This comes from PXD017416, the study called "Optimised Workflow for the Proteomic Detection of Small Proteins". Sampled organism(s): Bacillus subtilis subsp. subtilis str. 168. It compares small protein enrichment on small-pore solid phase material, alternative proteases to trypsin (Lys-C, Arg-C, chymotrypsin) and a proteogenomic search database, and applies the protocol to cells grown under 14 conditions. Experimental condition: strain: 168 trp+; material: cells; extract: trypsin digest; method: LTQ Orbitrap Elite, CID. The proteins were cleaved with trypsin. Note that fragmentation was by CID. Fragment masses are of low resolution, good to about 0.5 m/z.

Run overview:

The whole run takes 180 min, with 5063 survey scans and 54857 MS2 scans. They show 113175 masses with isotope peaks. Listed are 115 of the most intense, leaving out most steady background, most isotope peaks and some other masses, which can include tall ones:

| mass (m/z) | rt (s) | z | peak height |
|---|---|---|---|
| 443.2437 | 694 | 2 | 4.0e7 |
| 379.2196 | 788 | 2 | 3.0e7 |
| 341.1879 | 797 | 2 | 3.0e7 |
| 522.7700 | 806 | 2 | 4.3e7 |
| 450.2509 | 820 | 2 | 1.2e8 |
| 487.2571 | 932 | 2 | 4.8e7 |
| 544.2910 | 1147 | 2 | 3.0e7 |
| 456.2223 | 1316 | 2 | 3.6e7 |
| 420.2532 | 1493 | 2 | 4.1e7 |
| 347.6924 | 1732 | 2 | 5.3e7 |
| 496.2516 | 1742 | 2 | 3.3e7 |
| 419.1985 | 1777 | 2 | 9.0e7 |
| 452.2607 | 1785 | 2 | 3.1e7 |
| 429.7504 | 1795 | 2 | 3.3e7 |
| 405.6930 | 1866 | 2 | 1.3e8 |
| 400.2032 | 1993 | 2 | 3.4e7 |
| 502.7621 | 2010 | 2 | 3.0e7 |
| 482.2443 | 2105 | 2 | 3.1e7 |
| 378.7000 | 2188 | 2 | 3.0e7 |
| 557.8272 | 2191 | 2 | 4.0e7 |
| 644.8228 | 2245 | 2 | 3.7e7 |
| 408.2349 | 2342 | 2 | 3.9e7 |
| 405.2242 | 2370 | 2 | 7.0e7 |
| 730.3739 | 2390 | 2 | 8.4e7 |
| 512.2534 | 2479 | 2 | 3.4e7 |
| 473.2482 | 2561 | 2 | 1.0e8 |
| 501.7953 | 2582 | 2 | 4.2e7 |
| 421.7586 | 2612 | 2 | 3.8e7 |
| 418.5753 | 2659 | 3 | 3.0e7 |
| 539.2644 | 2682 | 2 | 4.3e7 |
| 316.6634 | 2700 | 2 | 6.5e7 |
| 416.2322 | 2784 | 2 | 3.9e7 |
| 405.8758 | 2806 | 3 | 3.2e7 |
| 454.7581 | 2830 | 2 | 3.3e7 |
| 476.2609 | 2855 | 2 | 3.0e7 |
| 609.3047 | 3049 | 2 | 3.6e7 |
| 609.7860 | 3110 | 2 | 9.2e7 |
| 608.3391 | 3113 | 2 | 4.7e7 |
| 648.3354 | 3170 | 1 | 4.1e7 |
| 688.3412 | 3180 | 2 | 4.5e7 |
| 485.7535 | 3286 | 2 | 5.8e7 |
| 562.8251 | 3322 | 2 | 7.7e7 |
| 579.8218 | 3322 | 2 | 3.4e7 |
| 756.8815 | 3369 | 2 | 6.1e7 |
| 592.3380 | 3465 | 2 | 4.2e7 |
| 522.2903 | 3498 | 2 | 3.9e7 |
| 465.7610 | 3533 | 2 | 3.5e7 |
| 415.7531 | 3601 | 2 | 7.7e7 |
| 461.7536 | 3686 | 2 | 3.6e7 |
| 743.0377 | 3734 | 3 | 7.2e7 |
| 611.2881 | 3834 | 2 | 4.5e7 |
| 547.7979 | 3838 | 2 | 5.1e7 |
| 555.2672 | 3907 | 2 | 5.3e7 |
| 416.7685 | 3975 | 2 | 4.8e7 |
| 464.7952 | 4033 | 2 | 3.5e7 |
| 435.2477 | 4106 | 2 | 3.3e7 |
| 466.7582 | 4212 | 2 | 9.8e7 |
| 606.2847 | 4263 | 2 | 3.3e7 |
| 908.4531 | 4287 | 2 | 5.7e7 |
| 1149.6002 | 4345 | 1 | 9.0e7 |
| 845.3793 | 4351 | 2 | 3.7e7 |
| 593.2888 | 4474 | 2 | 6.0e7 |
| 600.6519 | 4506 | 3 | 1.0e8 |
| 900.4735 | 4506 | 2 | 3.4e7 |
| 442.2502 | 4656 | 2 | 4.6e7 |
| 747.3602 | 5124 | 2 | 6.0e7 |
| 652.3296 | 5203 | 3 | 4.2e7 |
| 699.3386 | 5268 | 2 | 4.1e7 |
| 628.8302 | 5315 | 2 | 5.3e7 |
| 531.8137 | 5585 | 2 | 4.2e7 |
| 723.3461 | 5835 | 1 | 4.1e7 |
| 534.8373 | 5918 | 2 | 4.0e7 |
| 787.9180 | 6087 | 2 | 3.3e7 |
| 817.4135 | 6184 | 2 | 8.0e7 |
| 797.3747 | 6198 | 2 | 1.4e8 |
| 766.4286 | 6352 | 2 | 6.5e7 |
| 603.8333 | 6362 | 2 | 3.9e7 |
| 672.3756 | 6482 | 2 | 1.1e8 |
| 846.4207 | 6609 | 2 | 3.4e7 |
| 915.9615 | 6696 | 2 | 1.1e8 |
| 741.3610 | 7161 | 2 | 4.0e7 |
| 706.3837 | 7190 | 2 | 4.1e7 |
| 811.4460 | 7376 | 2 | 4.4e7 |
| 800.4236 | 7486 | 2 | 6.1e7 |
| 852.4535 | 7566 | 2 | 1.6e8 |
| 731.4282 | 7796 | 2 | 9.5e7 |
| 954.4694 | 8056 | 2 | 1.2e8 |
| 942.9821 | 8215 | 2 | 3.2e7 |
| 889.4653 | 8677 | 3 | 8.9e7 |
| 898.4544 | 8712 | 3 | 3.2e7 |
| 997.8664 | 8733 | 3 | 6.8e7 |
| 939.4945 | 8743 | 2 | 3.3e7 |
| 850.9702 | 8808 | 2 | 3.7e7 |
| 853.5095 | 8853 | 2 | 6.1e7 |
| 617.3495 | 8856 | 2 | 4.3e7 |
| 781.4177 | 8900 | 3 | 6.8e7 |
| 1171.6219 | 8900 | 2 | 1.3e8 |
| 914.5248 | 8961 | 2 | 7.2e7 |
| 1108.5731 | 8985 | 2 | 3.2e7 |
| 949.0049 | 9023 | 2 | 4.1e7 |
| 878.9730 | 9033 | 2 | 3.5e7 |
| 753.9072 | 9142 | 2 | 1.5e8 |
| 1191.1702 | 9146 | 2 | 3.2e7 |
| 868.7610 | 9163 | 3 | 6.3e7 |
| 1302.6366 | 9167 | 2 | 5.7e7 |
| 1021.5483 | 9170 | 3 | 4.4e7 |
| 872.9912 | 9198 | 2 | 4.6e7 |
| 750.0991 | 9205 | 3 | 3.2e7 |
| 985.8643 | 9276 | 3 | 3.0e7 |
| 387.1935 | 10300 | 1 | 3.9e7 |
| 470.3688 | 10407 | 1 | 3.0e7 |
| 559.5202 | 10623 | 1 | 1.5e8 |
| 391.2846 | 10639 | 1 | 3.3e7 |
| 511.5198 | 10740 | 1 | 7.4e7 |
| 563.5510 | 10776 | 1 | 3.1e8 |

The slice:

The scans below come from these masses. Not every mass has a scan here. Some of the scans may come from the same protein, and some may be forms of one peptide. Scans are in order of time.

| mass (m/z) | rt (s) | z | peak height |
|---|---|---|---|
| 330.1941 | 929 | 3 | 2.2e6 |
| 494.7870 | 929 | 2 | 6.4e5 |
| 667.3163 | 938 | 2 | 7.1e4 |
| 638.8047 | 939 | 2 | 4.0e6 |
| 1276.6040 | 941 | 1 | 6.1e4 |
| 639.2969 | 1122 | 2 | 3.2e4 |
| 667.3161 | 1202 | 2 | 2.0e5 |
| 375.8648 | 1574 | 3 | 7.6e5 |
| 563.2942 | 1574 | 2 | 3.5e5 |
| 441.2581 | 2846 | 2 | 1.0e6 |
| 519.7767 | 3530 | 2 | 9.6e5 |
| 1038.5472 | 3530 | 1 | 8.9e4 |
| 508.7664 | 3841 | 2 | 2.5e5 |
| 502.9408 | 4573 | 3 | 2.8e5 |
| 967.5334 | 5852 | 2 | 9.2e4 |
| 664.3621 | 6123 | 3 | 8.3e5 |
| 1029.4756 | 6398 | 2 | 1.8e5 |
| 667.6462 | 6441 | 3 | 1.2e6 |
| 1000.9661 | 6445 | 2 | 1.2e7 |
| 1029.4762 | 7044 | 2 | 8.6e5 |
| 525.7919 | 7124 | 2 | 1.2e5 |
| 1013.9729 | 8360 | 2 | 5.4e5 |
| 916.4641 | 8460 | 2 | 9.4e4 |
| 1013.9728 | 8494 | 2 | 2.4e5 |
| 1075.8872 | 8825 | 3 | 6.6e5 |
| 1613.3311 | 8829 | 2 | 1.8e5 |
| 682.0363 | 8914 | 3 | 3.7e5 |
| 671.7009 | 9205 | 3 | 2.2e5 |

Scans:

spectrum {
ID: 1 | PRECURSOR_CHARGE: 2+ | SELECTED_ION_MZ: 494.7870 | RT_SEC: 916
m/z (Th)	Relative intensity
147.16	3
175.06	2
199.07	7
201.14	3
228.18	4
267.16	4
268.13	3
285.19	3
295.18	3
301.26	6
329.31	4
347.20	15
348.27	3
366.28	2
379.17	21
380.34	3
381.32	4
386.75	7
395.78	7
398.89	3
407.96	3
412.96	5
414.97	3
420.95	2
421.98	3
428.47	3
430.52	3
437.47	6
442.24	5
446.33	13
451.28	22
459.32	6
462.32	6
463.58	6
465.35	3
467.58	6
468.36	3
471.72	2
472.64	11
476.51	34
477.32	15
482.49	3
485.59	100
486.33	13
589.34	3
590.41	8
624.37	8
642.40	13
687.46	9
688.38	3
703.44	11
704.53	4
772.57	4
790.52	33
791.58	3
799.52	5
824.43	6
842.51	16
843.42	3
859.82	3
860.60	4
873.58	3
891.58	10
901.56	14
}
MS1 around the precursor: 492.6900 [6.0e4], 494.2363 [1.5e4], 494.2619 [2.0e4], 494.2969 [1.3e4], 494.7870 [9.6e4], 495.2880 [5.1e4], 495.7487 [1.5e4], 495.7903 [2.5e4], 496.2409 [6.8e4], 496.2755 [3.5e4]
Ranked matches: {"PTSLKDTVK": "very strong, 99%"}
Fragment annotation: 147.16 = y1 | 199.07 = b2 | 228.18 = y2-H2O | 329.31 = y3-H2O | 347.20 = y3 | 381.32 = b4-H2O | 395.78 = y7^2 | 446.33 = y8^2 | 462.32 = y4 | 485.59 = p-H2O^2 | 590.41 = y5 | 624.37 = b6-H2O | 642.40 = b6 | 703.44 = y6 | 704.53 = y6 13C | 772.57 = y7-H2O | 790.52 = y7 | 791.58 = y7 13C | 824.43 = b8-H2O | 842.51 = b8 | 843.42 = b8 13C | 873.58 = y8-H2O | 891.58 = y8

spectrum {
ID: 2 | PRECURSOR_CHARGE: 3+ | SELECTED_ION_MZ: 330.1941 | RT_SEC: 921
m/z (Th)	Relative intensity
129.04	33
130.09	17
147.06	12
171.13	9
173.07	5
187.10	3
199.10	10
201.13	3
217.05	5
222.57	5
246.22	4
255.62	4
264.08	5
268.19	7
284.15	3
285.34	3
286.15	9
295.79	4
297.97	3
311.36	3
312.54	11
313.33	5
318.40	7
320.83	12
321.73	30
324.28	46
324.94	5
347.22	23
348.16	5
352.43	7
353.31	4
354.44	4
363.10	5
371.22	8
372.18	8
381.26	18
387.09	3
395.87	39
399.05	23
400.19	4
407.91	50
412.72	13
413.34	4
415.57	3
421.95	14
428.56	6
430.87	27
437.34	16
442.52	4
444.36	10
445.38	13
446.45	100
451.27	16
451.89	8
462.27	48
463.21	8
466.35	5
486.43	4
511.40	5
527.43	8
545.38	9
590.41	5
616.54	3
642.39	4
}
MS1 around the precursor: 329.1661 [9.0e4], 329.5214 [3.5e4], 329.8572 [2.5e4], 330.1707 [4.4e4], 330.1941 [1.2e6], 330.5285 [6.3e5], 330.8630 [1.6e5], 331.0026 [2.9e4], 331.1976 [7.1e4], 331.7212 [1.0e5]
The same neutral mass as scan 1, at another charge and at about the same time. Shared peaks include scan 1's b2, b6, y1, y3, y4, y5, y7^2 and y8^2.
Ranked matches: {"PTSLKDTVK": "very strong, 99%"}
Fragment annotation: 129.04 = y1-H2O | 147.06 = y1 | 171.13 = a2 | 199.10 = b2 | 246.22 = y2 | 286.15 = b3 | 295.79 = y5^2 | 321.73 = b6^2 | 324.28 = p-H2O^3 | 347.22 = y3 | 395.87 = y7^2 | 412.72 = b8-H2O^2 | 421.95 = b8^2 | 437.34 = y8-H2O^2 | 446.45 = y8^2 | 462.27 = y4 | 463.21 = y4 13C | 527.43 = b5 | 590.41 = y5 | 642.39 = b6

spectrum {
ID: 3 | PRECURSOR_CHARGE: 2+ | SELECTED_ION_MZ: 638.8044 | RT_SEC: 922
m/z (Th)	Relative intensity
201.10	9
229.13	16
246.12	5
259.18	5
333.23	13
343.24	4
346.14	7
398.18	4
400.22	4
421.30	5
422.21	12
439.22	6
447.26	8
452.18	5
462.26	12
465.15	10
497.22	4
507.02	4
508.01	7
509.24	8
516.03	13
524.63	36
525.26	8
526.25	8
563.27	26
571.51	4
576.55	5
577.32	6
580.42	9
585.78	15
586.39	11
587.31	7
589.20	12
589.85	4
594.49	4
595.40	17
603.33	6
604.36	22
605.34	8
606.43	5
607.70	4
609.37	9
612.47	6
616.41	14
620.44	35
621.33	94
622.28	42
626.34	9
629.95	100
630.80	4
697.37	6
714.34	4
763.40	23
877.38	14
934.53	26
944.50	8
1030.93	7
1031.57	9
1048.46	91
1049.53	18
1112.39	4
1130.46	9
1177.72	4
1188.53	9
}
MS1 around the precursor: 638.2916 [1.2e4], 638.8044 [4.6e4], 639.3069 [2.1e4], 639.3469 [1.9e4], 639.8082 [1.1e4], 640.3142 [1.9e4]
Ranked matches: {"VENGNEATESVK": "very strong, 99%"}
Fragment annotation: 201.10 = a2 | 229.13 = b2 | 246.12 = y2 | 333.23 = y3 | 343.24 = b3 | 400.22 = b4 | 439.22 = y8^2 | 462.26 = y4 | 497.22 = b5-NH3 | 524.63 = y10^2 | 563.27 = y5 | 580.42 = y11-H2O^2 | 589.20 = y11^2 | 616.41 = y6-H2O | 626.34 = b6-NH3 | 629.95 = p-H2O^2 | 697.37 = b7-NH3 | 714.34 = b7 | 763.40 = y7 | 877.38 = y8 | 934.53 = y9 | 944.50 = b9 | 1031.57 = b10 or y10-NH3 | 1048.46 = y10 | 1049.53 = y10 13C | 1130.46 = b11

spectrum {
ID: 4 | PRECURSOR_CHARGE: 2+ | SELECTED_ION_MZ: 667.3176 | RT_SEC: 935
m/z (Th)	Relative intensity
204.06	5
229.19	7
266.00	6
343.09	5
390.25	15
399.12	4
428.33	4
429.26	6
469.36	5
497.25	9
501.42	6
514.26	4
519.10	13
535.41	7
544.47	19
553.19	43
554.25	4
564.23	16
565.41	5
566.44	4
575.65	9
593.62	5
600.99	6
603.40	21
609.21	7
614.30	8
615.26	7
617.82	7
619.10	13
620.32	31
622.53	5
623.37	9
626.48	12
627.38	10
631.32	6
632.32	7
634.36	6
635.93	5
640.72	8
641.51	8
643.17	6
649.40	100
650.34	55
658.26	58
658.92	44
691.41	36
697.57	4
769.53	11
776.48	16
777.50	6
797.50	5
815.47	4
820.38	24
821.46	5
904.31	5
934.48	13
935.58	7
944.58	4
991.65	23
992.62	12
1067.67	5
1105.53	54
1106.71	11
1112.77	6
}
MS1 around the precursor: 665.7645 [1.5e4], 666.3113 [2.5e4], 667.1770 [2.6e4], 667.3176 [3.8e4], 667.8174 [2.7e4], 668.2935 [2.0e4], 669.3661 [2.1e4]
Ranked matches: not identified

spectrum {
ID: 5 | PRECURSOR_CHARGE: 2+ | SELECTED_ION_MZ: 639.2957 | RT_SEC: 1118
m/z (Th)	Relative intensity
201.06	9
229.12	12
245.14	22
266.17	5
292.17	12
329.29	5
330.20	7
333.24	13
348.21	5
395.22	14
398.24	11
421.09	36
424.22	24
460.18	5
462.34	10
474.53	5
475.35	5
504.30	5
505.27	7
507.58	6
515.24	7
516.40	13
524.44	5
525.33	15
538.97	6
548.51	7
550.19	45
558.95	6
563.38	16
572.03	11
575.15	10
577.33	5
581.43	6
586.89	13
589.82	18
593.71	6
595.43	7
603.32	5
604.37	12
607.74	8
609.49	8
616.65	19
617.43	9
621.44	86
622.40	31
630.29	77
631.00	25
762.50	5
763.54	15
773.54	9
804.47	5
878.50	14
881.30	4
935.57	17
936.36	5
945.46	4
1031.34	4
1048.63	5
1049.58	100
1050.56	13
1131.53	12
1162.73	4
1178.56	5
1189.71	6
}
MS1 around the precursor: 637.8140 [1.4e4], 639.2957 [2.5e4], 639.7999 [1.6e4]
Relative to scan 3, the neutral mass is about 0.98 Da heavier. Shared peaks include that scan's b2, y3, y4, y5 and y7.
Ranked matches: {"VENGN(deam)EATESVK": "strong, 95%"}
Fragment annotation: 201.06 = a2 | 229.12 = b2 | 333.24 = y3 | 462.34 = y4 | 515.24 = b5 | 516.40 = y10-H2O^2 | 525.33 = y10^2 | 563.38 = y5 | 589.82 = y11^2 | 630.29 = p-H2O^2 | 763.54 = y7 | 878.50 = y8 | 935.57 = y9 | 945.46 = b9 | 1049.58 = y10 | 1050.56 = y10 13C | 1131.53 = b11 | 1178.56 = y11

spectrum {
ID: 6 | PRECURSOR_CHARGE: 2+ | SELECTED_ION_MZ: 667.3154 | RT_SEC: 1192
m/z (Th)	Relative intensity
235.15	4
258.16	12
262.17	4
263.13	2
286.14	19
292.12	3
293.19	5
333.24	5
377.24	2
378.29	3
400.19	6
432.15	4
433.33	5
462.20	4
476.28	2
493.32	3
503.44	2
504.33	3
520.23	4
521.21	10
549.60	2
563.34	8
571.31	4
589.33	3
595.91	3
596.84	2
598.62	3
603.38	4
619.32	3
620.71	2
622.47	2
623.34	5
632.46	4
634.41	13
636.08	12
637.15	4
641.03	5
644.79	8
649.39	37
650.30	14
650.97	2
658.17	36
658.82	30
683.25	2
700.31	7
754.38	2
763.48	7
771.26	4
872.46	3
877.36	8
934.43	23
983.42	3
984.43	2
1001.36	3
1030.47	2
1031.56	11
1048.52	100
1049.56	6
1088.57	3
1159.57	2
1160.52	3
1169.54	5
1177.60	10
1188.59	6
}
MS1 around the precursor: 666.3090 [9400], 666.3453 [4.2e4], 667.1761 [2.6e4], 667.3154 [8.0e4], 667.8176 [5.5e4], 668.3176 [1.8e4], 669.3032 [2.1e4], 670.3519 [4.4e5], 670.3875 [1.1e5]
Against scan 3, this peptide measures about 57.02 Da heavier. Shared peaks include scan 3's y3, y4, y5, y7, y8, y9, y10 and y11^2. Shifted by that mass: scan 3's b2 to 286.14, b3 to 400.19, b7 to 771.26, b9 to 1001.36.
Ranked matches: {"(cam)-VENGNEATESVK": "moderate, 70%"}
Fragment annotation: 258.16 = a2 | 286.14 = b2 | 333.24 = y3 | 400.19 = b3 | 462.20 = y4 | 563.34 = y5 | 571.31 = b5 | 589.33 = y11^2 | 634.41 = y6 | 658.17 = p-H2O^2 | 683.25 = b6-NH3 | 700.31 = b6 | 754.38 = b7-NH3 | 763.48 = y7 | 771.26 = b7 | 872.46 = b8 | 877.36 = y8 | 934.43 = y9 | 983.42 = b9-H2O | 1001.36 = b9 | 1030.47 = y10-H2O | 1031.56 = y10-NH3 | 1048.52 = y10 | 1049.56 = y10 13C | 1088.57 = b10 | 1160.52 = y11-NH3 | 1169.54 = b11-H2O | 1177.60 = y11

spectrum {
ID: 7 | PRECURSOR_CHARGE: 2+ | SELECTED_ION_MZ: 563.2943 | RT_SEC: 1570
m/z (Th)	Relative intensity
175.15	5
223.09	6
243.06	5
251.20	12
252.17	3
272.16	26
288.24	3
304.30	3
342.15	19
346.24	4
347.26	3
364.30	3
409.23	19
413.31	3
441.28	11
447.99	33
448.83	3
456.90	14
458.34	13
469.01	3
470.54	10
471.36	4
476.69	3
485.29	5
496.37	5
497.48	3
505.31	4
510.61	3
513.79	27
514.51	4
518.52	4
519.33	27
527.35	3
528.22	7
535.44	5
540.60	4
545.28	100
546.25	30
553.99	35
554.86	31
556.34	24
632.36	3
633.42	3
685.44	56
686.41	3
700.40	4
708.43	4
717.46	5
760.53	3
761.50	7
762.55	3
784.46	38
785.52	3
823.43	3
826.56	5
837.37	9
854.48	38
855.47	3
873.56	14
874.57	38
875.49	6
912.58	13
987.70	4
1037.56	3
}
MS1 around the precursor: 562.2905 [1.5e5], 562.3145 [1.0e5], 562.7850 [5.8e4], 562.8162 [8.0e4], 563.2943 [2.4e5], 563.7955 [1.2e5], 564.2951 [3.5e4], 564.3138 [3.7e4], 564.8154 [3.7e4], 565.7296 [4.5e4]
Ranked matches: {"VNQVEFHPR": "very strong, 99%"}
Fragment annotation: 175.15 = y1 | 272.16 = y2 | 342.15 = b3 | 409.23 = y3 | 413.31 = a4 | 441.28 = b4 | 447.99 = y7-H2O^2 | 456.90 = y7^2 | 513.79 = y8^2 | 553.99 = p-H2O^2 | 556.34 = y4 | 685.44 = y5 | 686.41 = y5 13C | 700.40 = b6-NH3 | 717.46 = b6 | 784.46 = y6 | 785.52 = y6 13C | 837.37 = b7-NH3 | 854.48 = b7 | 855.47 = b7 13C | 912.58 = y7

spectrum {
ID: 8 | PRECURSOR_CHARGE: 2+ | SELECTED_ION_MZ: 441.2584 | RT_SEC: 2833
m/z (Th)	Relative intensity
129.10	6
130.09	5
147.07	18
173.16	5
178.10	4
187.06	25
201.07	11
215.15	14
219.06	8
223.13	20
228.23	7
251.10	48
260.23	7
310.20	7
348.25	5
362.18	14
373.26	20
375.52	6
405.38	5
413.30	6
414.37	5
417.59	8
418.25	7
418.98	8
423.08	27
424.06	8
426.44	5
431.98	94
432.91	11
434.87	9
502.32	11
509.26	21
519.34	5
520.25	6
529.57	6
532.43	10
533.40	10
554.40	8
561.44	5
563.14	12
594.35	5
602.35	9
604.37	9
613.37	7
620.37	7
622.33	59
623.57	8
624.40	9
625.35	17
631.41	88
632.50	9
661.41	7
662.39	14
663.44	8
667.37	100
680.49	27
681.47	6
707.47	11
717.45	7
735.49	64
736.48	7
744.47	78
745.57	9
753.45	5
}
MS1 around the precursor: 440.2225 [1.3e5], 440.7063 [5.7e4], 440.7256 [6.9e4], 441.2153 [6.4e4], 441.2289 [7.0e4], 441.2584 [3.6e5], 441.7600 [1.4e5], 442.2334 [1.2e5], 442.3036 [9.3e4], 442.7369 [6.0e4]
Ranked matches: {"HLEELLK": "very strong, 99%"}
Fragment annotation: 129.10 = y1-H2O | 147.07 = y1 | 223.13 = a2 | 251.10 = b2 | 260.23 = y2 | 362.18 = b3-H2O | 373.26 = y3 | 431.98 = p-H2O^2 | 502.32 = y4 | 509.26 = b4 | 594.35 = a5 | 604.37 = b5-H2O | 613.37 = y5-H2O | 622.33 = b5 | 631.41 = y5 | 632.50 = y5 13C | 717.45 = b6-H2O | 735.49 = b6 | 736.48 = b6 13C | 744.47 = y6 | 745.57 = y6 13C

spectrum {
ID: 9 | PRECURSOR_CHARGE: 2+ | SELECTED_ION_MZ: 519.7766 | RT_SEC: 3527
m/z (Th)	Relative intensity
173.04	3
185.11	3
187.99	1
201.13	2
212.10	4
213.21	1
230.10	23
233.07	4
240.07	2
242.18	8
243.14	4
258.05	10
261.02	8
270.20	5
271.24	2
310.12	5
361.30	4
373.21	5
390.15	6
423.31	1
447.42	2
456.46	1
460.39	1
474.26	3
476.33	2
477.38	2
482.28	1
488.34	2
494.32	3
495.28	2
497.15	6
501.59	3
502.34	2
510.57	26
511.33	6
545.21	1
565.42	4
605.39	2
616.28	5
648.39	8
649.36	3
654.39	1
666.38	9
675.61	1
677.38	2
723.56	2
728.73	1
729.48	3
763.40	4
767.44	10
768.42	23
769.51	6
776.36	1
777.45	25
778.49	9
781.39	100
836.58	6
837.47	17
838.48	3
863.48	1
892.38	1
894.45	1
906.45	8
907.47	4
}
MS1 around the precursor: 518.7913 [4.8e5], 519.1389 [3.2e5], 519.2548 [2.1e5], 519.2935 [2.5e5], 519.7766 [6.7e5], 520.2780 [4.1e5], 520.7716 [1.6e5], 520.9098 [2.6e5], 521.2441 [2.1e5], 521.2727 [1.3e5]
Ranked matches: {"(cam)-SIDTAAIYK": "strong, 85%"}
Fragment annotation: 230.10 = a2 | 258.05 = b2 | 310.12 = y2 | 373.21 = b3 | 474.26 = b4 | 494.32 = y4 | 510.57 = p-H2O^2 | 545.21 = b5 | 565.42 = y5 | 616.28 = b6 | 648.39 = y6-H2O | 666.38 = y6 | 729.48 = b7 | 763.40 = y7-H2O | 781.39 = y7 | 892.38 = b8

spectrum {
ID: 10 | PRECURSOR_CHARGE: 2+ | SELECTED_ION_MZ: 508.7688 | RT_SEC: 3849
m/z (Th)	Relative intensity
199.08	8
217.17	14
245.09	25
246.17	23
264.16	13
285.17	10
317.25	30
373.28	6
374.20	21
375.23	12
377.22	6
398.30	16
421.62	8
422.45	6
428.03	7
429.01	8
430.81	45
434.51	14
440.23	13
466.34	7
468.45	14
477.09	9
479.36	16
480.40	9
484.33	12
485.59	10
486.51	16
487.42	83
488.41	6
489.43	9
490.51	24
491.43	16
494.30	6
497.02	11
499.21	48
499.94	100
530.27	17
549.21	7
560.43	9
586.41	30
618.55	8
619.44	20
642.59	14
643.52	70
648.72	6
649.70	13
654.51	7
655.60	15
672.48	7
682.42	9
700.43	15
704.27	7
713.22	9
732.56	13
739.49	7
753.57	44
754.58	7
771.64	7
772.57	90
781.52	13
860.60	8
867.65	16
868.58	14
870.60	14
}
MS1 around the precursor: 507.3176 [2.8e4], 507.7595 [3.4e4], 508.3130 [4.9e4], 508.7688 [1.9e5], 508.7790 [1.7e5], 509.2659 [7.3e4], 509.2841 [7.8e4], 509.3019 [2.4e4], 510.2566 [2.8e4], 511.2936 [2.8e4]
Ranked matches: {"N(deam)EEGVGIGIK": "very strong, 98%"}
Fragment annotation: 217.17 = a2 | 245.09 = b2 | 317.25 = y3 | 374.20 = b3 | 487.42 = y5 | 488.41 = y5 13C | 499.94 = p-H2O^2 | 530.27 = b5 | 586.41 = y6 | 643.52 = y7 | 672.48 = a7 | 682.42 = b7-H2O | 700.43 = b7 | 739.49 = b8-H2O | 772.57 = y8 | 870.60 = b9

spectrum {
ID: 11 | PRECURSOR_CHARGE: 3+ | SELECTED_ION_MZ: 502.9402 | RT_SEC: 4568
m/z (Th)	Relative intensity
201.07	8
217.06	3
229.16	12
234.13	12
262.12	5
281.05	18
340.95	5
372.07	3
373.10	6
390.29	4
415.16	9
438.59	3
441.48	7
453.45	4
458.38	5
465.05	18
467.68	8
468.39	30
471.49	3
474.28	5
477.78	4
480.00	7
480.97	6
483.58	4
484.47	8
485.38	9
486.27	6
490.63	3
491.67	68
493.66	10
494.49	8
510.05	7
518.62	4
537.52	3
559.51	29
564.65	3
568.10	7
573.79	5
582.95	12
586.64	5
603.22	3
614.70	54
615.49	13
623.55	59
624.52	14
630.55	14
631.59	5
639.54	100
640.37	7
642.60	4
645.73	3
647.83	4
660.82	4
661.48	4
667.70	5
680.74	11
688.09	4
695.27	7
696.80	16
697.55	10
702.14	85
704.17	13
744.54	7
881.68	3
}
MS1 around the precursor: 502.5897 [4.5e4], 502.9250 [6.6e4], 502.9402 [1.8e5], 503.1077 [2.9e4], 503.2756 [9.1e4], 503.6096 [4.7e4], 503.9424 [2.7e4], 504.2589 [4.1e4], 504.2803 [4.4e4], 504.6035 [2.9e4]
Ranked matches: {"NFQVHHLEELLK": "very strong, 99%"}
Fragment annotation: 234.13 = a2 | 262.12 = b2 | 390.29 = b3 | 441.48 = y7^2 | 465.05 = y11^3 | 485.38 = y4-NH3 | 559.51 = y9^2 | 623.55 = y10^2 | 680.74 = b11^2 | 696.80 = y11^2 | 744.54 = y6

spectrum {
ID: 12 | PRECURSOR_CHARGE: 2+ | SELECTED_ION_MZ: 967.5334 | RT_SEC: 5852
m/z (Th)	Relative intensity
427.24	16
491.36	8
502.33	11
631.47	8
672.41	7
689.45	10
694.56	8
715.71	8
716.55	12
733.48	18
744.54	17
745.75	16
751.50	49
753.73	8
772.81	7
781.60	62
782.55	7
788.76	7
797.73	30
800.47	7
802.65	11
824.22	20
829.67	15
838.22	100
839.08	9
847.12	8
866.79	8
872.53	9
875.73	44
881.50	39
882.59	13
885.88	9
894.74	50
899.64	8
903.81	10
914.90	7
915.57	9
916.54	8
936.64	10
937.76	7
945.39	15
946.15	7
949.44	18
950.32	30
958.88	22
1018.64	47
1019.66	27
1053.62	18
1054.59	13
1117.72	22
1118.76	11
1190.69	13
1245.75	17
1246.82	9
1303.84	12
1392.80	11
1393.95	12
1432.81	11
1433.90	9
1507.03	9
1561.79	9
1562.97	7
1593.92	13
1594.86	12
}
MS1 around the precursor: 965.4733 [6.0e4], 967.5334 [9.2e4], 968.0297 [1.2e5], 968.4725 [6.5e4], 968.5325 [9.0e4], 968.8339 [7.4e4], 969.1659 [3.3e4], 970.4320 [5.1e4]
Relative to scan 11, the neutral mass is about 427.25 Da heavier. Shared peaks include scan 11's y6. Shifted by that mass, divided by the ion's charge: that scan's b2 to 689.45 (b7 here), b11^2 to 894.74 (b16^2 here).
Ranked matches: {"AIGVSNFQVHHLEELLK": "very strong, 99%"}
Fragment annotation: 502.33 = y4 | 631.47 = y5 | 672.41 = b7-NH3 | 689.45 = b7 | 744.54 = y6 | 781.60 = b14^2 | 797.73 = y13^2 | 800.47 = b8-NH3 | 838.22 = b15^2 or y14-H2O^2 | 847.12 = y14^2 | 875.73 = y15^2 | 881.50 = y7 | 882.59 = y7 13C | 894.74 = b16^2 | 899.64 = b9-NH3 | 916.54 = b9 | 958.88 = p-H2O^2 | 1018.64 = y8 | 1019.66 = y8 13C | 1053.62 = b10 | 1054.59 = b10 13C | 1117.72 = y9 | 1118.76 = y9 13C | 1190.69 = b11 | 1245.75 = y10 | 1246.82 = y10 13C | 1303.84 = b12 | 1392.80 = y11 | 1393.95 = y11 13C | 1432.81 = b13 | 1433.90 = b13 13C | 1561.79 = b14 | 1562.97 = b14 13C | 1593.92 = y13 | 1594.86 = y13 13C

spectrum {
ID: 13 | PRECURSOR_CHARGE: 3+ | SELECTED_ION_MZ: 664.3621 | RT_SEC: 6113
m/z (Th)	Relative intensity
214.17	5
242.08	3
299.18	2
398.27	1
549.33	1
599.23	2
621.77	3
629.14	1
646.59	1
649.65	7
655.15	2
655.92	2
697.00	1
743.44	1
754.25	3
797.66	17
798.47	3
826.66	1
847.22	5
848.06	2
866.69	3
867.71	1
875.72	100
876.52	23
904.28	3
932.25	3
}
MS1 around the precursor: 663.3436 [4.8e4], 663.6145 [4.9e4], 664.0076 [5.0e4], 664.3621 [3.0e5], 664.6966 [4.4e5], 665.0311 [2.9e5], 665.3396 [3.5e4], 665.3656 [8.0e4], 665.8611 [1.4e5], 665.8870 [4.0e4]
Ranked matches: {"(cam)-AIGVSNFQVHHLEELLK": "very weak, 35%"}
Fragment annotation: 214.17 = a2 | 242.08 = b2 | 299.18 = b3 | 621.77 = y16^3 | 754.25 = y12^2 | 797.66 = y13^2 | 847.22 = y14^2 | 875.72 = y15^2 | 932.25 = y16^2

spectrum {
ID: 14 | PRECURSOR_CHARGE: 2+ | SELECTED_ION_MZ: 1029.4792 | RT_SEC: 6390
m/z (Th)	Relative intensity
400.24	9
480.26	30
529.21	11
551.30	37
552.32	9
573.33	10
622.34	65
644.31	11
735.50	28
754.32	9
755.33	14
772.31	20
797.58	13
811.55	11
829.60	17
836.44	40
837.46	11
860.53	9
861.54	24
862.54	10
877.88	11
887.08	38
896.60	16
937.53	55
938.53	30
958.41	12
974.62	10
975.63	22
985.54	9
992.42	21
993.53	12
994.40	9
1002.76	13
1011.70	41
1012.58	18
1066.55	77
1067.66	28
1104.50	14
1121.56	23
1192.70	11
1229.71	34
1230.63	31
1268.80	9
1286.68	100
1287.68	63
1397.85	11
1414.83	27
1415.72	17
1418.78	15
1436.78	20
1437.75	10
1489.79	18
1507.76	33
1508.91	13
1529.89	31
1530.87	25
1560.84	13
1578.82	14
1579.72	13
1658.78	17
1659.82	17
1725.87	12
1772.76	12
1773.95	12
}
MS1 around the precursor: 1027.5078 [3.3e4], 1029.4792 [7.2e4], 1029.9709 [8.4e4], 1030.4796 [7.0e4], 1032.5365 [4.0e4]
Ranked matches: {"VWNEDQGYETTLAAFE(cam)K": "moderate, 70%", "VWNEDQGYETTLAAFEK(cam)": "very weak, 5%"}
The site of the modification is ambiguous.
Fragment annotation for the first candidate: 400.24 = b3 | 480.26 = y3 | 529.21 = b4 | 551.30 = y4 | 552.32 = y4 13C | 622.34 = y5 | 644.31 = b5 | 735.50 = y6 | 754.32 = b6-H2O | 755.33 = b6-NH3 | 772.31 = b6 | 836.44 = y7 | 837.46 = y7 13C | 887.08 = y15^2 | 937.53 = y8 | 938.53 = y8 13C | 992.42 = b8 | 993.53 = b8 13C | 1066.55 = y9 | 1067.66 = y9 13C | 1104.50 = b9-NH3 | 1121.56 = b9 | 1229.71 = y10 | 1230.63 = y10 13C | 1286.68 = y11 | 1287.68 = y11 13C | 1414.83 = y12 | 1415.72 = y12 13C | 1436.78 = b12 | 1437.75 = b12 13C | 1489.79 = b13-H2O | 1507.76 = b13 | 1508.91 = b13 13C | 1529.89 = y13 | 1530.87 = y13 13C | 1578.82 = b14 | 1579.72 = b14 13C | 1658.78 = y14 | 1659.82 = y14 13C | 1725.87 = b15 | 1772.76 = y15 | 1773.95 = y15 13C

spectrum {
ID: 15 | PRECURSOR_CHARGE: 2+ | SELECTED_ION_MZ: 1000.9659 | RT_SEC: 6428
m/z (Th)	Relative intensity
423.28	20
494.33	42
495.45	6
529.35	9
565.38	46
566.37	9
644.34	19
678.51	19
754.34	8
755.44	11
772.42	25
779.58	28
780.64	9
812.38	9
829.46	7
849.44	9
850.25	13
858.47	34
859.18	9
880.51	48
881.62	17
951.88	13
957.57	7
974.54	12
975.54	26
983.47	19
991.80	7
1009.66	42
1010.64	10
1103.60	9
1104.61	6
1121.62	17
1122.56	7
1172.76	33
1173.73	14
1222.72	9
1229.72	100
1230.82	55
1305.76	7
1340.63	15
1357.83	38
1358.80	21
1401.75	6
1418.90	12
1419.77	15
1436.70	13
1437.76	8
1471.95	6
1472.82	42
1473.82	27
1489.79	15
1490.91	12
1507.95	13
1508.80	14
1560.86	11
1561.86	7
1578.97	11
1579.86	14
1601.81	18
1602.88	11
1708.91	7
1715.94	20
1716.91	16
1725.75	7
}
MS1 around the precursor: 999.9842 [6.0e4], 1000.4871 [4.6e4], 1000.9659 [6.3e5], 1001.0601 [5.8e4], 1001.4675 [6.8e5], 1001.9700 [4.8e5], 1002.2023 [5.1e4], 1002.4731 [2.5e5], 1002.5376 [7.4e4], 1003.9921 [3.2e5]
Ranked matches: {"VWNEDQGYETTLAAFEK": "very strong, 99%"}
Fragment annotation: 423.28 = y3 | 494.33 = y4 | 495.45 = y4 13C | 529.35 = b4 | 565.38 = y5 | 566.37 = y5 13C | 644.34 = b5 | 678.51 = y6 | 754.34 = b6-H2O | 755.44 = b6-NH3 | 772.42 = b6 | 779.58 = y7 | 780.64 = y7 13C | 812.38 = b7-NH3 | 829.46 = b7 | 858.47 = y15^2 | 880.51 = y8 | 881.62 = y8 13C | 951.88 = y16^2 | 974.54 = b8-H2O | 975.54 = b8-NH3 | 1009.66 = y9 | 1010.64 = y9 13C | 1103.60 = b9-H2O | 1121.62 = b9 | 1122.56 = b9 13C | 1172.76 = y10 | 1173.73 = y10 13C | 1222.72 = b10 | 1229.72 = y11 | 1230.82 = y11 13C | 1305.76 = b11-H2O | 1357.83 = y12 | 1358.80 = y12 13C | 1419.77 = b12-NH3 | 1436.70 = b12 | 1437.76 = b12 13C | 1472.82 = y13 | 1473.82 = y13 13C | 1489.79 = b13-H2O | 1490.91 = b13-H2O 13C | 1560.86 = b14-H2O | 1578.97 = b14 | 1601.81 = y14 | 1602.88 = y14 13C | 1708.91 = b15-NH3 | 1715.94 = y15 | 1716.91 = y15 13C | 1725.75 = b15

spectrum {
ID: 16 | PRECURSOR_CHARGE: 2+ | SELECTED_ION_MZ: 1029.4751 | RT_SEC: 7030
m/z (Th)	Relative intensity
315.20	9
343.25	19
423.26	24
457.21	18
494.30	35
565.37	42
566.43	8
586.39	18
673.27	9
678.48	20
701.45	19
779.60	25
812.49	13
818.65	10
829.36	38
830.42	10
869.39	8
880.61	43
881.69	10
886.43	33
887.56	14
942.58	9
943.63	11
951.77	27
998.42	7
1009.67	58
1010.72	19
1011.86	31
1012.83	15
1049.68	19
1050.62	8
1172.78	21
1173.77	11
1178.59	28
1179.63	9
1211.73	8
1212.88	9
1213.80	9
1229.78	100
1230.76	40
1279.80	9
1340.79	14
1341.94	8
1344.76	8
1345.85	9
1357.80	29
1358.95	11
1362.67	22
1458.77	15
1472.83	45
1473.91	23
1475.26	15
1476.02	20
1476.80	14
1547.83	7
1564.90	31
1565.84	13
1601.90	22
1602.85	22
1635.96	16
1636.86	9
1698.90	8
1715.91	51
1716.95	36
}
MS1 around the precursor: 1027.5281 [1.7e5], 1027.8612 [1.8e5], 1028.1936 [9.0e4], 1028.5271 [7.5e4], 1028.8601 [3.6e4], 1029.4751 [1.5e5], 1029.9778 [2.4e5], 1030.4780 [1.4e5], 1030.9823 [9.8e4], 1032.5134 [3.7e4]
Relative to scan 15, this peptide measures about 57.02 Da heavier. Shared peaks include scan 15's y9, y10, y11, y12, y13, y14, y15 and y16^2. Moved by the same mass: that scan's b4 to 586.39, b5 to 701.45, b6 to 829.36, b7 to 886.43, b9 to 1178.59.
Ranked matches: {"(cam)-VWNEDQGYETTLAAFEK": "moderate, 80%"}
Fragment annotation: 315.20 = a2 | 343.25 = b2 | 423.26 = y3 | 457.21 = b3 | 494.30 = y4 | 565.37 = y5 | 566.43 = y5 13C | 586.39 = b4 | 678.48 = y6 | 701.45 = b5 | 779.60 = y7 | 812.49 = b6-NH3 | 829.36 = b6 | 830.42 = b6 13C | 869.39 = b7-NH3 | 880.61 = y8 | 881.69 = y8 13C | 886.43 = b7 | 887.56 = b7 13C | 942.58 = y16-H2O^2 | 951.77 = y16^2 | 1009.67 = y9 | 1010.72 = y9 13C | 1049.68 = b8 | 1050.62 = b8 13C | 1172.78 = y10 | 1173.77 = y10 13C | 1178.59 = b9 | 1179.63 = b9 13C | 1211.73 = y11-H2O | 1229.78 = y11 | 1230.76 = y11 13C | 1279.80 = b10 | 1340.79 = y12-NH3 | 1341.94 = y12-NH3 13C | 1357.80 = y12 | 1358.95 = y12 13C | 1362.67 = b11-H2O | 1472.83 = y13 | 1473.91 = y13 13C | 1547.83 = b13-NH3 | 1564.90 = b13 | 1565.84 = b13 13C | 1601.90 = y14 | 1602.85 = y14 13C | 1635.96 = b14 | 1636.86 = b14 13C | 1698.90 = y15-NH3 | 1715.91 = y15 | 1716.95 = y15 13C

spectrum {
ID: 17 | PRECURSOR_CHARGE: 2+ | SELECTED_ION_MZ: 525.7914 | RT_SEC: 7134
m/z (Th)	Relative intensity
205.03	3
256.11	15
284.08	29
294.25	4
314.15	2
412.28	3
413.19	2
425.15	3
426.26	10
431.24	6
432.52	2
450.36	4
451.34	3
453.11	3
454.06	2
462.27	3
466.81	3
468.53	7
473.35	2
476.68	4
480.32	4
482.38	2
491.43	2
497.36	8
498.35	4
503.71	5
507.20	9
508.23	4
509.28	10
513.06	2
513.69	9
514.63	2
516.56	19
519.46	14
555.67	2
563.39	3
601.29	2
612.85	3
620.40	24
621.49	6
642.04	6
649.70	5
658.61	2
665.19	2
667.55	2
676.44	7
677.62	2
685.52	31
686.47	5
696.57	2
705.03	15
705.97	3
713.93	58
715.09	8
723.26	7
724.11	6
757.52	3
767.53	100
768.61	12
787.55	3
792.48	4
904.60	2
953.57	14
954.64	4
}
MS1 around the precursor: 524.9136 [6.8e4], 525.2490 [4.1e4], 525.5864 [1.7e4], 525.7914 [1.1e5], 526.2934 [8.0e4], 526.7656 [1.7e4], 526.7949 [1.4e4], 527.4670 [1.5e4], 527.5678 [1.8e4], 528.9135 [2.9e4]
Ranked matches: {"PWFGLGVFK": "very strong, 99%"}
Fragment annotation: 256.11 = a2 | 284.08 = b2 | 294.25 = y2 | 431.24 = b3 | 450.36 = y4 | 563.39 = y5 | 601.29 = b5 | 620.40 = y6 | 621.49 = y6 13C | 757.52 = b7 | 767.53 = y7 | 768.61 = y7 13C | 904.60 = b8 | 953.57 = y8 | 954.64 = y8 13C

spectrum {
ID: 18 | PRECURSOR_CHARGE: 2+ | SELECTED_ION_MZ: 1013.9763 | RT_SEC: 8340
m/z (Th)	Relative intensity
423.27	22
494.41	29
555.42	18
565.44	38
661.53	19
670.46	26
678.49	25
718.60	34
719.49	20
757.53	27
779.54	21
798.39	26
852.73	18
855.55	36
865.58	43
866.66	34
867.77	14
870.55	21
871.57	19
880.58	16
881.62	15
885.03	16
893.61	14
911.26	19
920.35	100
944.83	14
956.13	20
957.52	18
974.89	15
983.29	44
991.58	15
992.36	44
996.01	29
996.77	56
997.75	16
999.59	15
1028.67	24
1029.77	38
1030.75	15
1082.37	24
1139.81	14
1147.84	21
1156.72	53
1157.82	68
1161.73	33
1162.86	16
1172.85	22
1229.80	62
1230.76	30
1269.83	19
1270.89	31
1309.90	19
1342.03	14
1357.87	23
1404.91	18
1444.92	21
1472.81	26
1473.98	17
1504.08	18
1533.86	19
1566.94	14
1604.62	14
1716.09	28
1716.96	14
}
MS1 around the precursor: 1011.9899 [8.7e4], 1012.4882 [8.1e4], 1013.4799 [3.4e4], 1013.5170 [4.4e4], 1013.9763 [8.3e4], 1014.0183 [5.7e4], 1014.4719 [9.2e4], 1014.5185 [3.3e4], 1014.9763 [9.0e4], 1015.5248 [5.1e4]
Relative to scan 15, the neutral mass is about 26.02 Da heavier. The peaks in common include that scan's y5, y6, y7, y8, y10, y11, y12 and y13. Shifted by that mass: that scan's b4 to 555.42, b5 to 670.46, b6 to 798.39, b7 to 855.55.
Ranked matches: {"(+26)-VWNEDQGYETTLAAFEK": "strong, 85%"}
Fragment annotation: 423.27 = y3 | 494.41 = y4 | 555.42 = b4 | 565.44 = y5 | 661.53 = y6-NH3 | 670.46 = b5 | 678.49 = y6 | 779.54 = y7 | 798.39 = b6 | 855.55 = b7 | 880.58 = y8 | 1172.85 = y10 | 1229.80 = y11 | 1230.76 = y11 13C | 1357.87 = y12 | 1472.81 = y13 | 1473.98 = y13 13C | 1533.86 = b13

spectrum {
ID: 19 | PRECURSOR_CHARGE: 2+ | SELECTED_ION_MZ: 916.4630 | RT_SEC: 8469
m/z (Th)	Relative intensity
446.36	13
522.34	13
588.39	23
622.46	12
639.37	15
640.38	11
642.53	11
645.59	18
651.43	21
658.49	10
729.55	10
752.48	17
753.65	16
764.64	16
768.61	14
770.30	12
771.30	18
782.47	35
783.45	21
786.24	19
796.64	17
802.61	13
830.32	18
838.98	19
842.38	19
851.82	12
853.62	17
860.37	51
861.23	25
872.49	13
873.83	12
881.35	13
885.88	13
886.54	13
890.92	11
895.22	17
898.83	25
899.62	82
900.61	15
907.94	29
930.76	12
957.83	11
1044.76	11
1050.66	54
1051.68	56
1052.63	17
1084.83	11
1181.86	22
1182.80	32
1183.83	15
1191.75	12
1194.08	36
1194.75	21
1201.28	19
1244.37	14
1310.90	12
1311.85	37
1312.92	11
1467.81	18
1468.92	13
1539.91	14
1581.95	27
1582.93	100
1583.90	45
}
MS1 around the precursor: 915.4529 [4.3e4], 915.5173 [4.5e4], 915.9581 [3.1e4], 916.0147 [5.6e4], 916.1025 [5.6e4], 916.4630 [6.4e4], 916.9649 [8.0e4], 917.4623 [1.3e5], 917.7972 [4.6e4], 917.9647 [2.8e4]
Ranked matches: {"LHN(deam)GVEMPWFGLGVFK": "weak, 45%"}
Fragment annotation: 522.34 = b5 | 651.43 = b6 | 782.47 = b7 | 783.45 = b7 13C | 860.37 = y15^2 | 1050.66 = y9 | 1181.86 = y10 | 1310.90 = y11 | 1581.95 = y14

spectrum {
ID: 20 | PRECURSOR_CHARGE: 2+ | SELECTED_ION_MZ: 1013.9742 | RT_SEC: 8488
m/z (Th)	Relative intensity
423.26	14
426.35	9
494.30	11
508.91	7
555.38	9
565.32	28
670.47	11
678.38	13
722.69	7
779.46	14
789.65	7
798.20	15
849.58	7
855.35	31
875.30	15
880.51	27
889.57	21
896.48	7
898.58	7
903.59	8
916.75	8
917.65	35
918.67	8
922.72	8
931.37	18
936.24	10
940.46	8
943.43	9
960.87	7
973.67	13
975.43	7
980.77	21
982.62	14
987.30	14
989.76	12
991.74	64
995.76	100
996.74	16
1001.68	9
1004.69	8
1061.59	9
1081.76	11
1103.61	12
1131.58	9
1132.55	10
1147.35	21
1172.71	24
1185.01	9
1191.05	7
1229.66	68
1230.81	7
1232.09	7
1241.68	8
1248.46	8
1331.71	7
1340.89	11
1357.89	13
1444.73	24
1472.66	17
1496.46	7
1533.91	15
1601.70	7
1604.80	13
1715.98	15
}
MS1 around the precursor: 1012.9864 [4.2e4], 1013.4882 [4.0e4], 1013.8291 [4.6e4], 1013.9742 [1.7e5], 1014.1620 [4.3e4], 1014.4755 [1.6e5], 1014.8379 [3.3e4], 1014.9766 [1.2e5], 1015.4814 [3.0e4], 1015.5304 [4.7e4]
Same precursor as scan 18, but 2 min later. The peaks in common include scan 18's y4, y5, y6, y7, y8, y10, y11 and y13.
Ranked matches: {"(+26)-VWNEDQGYETTLAAFEK": "strong, 85%"}
Fragment annotation: 423.26 = y3 | 426.35 = b3 | 494.30 = y4 | 555.38 = b4 | 565.32 = y5 | 670.47 = y12-H2O^2 or b5 | 678.38 = y6 | 779.46 = y7 | 849.58 = y15-H2O^2 | 855.35 = b7 | 880.51 = y8 | 1172.71 = y10 | 1229.66 = y11 | 1230.81 = y11 13C | 1248.46 = b10 | 1331.71 = b11-H2O | 1444.73 = b12-H2O | 1472.66 = y13 | 1601.70 = y14 | 1604.80 = b14

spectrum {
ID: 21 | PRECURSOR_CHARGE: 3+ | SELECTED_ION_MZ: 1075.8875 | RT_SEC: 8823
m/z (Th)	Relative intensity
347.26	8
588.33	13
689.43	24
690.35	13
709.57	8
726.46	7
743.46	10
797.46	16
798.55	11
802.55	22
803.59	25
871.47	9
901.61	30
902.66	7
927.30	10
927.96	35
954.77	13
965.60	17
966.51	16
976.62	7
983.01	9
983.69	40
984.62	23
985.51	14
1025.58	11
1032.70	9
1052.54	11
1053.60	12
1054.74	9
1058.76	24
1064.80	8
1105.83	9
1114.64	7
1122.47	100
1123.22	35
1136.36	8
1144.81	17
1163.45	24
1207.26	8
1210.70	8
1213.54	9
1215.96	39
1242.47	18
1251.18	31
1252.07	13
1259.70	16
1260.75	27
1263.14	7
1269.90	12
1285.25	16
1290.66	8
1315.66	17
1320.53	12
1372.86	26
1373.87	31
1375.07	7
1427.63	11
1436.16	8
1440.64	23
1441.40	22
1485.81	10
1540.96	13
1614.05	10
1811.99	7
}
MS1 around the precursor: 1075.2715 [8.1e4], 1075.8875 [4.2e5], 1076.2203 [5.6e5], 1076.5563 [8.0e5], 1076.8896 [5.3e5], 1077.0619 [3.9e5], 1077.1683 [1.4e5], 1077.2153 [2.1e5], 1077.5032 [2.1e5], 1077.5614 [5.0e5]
Ranked matches: {"GQGIQLEAWSPLM(ox)QGQLLDNEVLTQIAEK": "very strong, 99%"}
Fragment annotation: 347.26 = y3 | 588.33 = y5 | 689.43 = y6 | 690.35 = y6 13C | 726.46 = b7 | 743.46 = y13^2 | 797.46 = b8 | 798.55 = b8 13C | 802.55 = y7 | 901.61 = y8 | 902.66 = y8 13C | 927.96 = b17^2 | 965.60 = b9-H2O | 983.69 = b9 | 984.62 = b9 13C | 1032.70 = b19-H2O^2 | 1052.54 = b10-H2O | 1053.60 = b10-NH3 | 1054.74 = b10-NH3 13C | 1122.47 = y20^2 | 1144.81 = y10 | 1163.45 = b21^2 | 1259.70 = y11 | 1315.66 = y23^2 | 1372.86 = y12 | 1436.16 = y25^2 | 1440.64 = b26^2 | 1485.81 = y13 | 1614.05 = y14

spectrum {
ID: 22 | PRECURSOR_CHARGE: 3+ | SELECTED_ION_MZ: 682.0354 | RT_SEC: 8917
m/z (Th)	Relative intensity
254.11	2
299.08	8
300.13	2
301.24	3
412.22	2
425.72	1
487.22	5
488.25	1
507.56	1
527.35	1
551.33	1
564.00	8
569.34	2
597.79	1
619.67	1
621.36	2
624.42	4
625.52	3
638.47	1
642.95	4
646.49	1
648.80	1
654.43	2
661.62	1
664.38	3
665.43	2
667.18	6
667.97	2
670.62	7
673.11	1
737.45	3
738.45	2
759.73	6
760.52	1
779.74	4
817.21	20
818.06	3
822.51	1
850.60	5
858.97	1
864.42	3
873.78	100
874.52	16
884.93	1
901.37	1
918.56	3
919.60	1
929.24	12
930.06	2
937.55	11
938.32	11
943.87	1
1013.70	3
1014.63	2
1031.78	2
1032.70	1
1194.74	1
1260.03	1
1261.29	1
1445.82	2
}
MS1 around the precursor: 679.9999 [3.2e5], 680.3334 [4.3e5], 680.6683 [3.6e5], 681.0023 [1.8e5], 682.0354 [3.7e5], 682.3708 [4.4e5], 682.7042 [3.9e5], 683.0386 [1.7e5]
Ranked matches: {"(cam)-LQLDYLDLYLIHWPGK": "strong, 85%"}
Fragment annotation: 301.24 = y3 | 487.22 = y4 | 488.25 = y4 13C | 564.00 = y9^2 | 621.36 = y10^2 | 624.42 = y5 | 737.45 = y6 | 759.73 = y12^2 | 779.74 = b12^2 | 817.21 = y13^2 | 850.60 = y7 | 873.78 = y14^2 | 918.56 = b7 | 919.60 = b7 13C | 929.24 = y15-NH3^2 | 937.55 = y15^2 | 1013.70 = y8 | 1014.63 = y8 13C

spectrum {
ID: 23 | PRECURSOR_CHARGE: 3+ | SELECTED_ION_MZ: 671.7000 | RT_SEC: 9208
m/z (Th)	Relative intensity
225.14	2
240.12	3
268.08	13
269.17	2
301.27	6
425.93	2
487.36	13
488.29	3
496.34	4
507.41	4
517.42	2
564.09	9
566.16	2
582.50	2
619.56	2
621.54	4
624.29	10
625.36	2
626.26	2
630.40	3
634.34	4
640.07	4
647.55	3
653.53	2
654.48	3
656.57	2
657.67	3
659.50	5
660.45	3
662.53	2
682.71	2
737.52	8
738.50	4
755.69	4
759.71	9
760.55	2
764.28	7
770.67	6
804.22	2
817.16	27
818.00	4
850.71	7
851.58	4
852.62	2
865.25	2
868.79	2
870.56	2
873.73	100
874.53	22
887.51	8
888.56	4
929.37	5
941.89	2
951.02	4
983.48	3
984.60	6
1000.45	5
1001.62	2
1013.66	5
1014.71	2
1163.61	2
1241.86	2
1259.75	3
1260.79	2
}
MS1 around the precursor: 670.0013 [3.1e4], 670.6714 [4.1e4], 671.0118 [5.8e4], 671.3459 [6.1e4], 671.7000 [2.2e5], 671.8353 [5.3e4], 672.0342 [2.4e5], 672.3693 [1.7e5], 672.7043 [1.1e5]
Compared with scan 22, the neutral mass is about 31.01 Da lighter. Shared peaks include that scan's y6, y7, y8, y9^2, y10^2, y12^2, y13^2 and y14^2. Moved by the same mass: that scan's b7 to 887.51.
Ranked matches: {"(+26)-LQLDYLDLYLIHWPGK": "strong, 85%"}
Fragment annotation: 268.08 = b2 | 301.27 = y3 | 425.93 = y7^2 | 487.36 = y4 | 488.29 = y4 13C | 496.34 = b4 | 507.41 = y8^2 | 564.09 = y9^2 | 582.50 = b9^2 | 621.54 = y10^2 | 624.29 = y5 | 625.36 = y5 13C | 659.50 = b5 | 737.52 = y6 | 738.50 = y6 13C | 759.71 = y12^2 | 817.16 = y13^2 | 850.71 = y7 | 851.58 = y7 13C | 870.56 = b7-NH3 | 873.73 = y14^2 | 887.51 = b7 | 888.56 = b7 13C | 1013.66 = y8 | 1014.71 = y8 13C | 1163.61 = b9 | 1259.75 = b10-NH3 | 1260.79 = b10-NH3 13C

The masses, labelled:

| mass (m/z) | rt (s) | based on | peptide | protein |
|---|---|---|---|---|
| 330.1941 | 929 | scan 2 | PTSLKDTVK | yvgN |
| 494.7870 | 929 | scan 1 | PTSLKDTVK | yvgN |
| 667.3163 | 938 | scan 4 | unknown | - |
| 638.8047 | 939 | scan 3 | VENGNEATESVK | yvgN |
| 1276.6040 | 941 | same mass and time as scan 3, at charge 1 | VENGNEATESVK | yvgN |
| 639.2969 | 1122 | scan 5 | VENGN(deam)EATESVK | yvgN |
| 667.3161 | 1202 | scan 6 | (cam)-VENGNEATESVK (uncertain) | yvgN, if the peptide is right |
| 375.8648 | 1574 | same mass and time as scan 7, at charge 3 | VNQVEFHPR | yvgN |
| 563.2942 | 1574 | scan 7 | VNQVEFHPR | yvgN |
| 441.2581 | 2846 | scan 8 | HLEELLK | yvgN |
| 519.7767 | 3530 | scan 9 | (cam)-SIDTAAIYK | yvgN |
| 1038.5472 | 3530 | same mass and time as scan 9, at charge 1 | (cam)-SIDTAAIYK | yvgN |
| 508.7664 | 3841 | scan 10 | N(deam)EEGVGIGIK | yvgN |
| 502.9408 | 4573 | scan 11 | NFQVHHLEELLK | yvgN |
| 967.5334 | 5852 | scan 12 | AIGVSNFQVHHLEELLK | yvgN |
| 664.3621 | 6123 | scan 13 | (cam)-AIGVSNFQVHHLEELLK (only a guess) | yvgN, if the peptide is right |
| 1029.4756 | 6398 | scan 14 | VWNEDQGYETTLAAFE(cam)K (uncertain) | yvgN, if the peptide is right |
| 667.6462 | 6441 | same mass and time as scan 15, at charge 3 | VWNEDQGYETTLAAFEK | yvgN |
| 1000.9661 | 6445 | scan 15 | VWNEDQGYETTLAAFEK | yvgN |
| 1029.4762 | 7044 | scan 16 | (cam)-VWNEDQGYETTLAAFEK (uncertain) | yvgN, if the peptide is right |
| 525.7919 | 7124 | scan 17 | PWFGLGVFK | yvgN |
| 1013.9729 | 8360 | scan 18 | (+26)-VWNEDQGYETTLAAFEK | yvgN |
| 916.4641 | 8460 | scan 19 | LHN(deam)GVEMPWFGLGVFK (only a guess) | yvgN, if the peptide is right |
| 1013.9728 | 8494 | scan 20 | (+26)-VWNEDQGYETTLAAFEK | yvgN |
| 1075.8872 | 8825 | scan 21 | GQGIQLEAWSPLM(ox)QGQLLDNEVLTQIAEK | yvgN |
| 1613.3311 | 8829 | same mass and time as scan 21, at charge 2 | GQGIQLEAWSPLM(ox)QGQLLDNEVLTQIAEK | yvgN |
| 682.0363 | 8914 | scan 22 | (cam)-LQLDYLDLYLIHWPGK | yvgN |
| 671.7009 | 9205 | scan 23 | (+26)-LQLDYLDLYLIHWPGK | yvgN |

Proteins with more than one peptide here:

- Scans 1, 2, 3, 5, 7, 8, 9, 10, 11, 12, 15, 17, 18, 20, 21, 22 and 23: 12 peptides of Glyoxal reductase (yvgN, O32210). These scans cover residues 2-10, 18-38, 47-65, 80-96, 101-116, 137-153, 161-169 and 181-209 of its 276 residues. Scans 6, 13, 14, 16 and 19 may belong here too.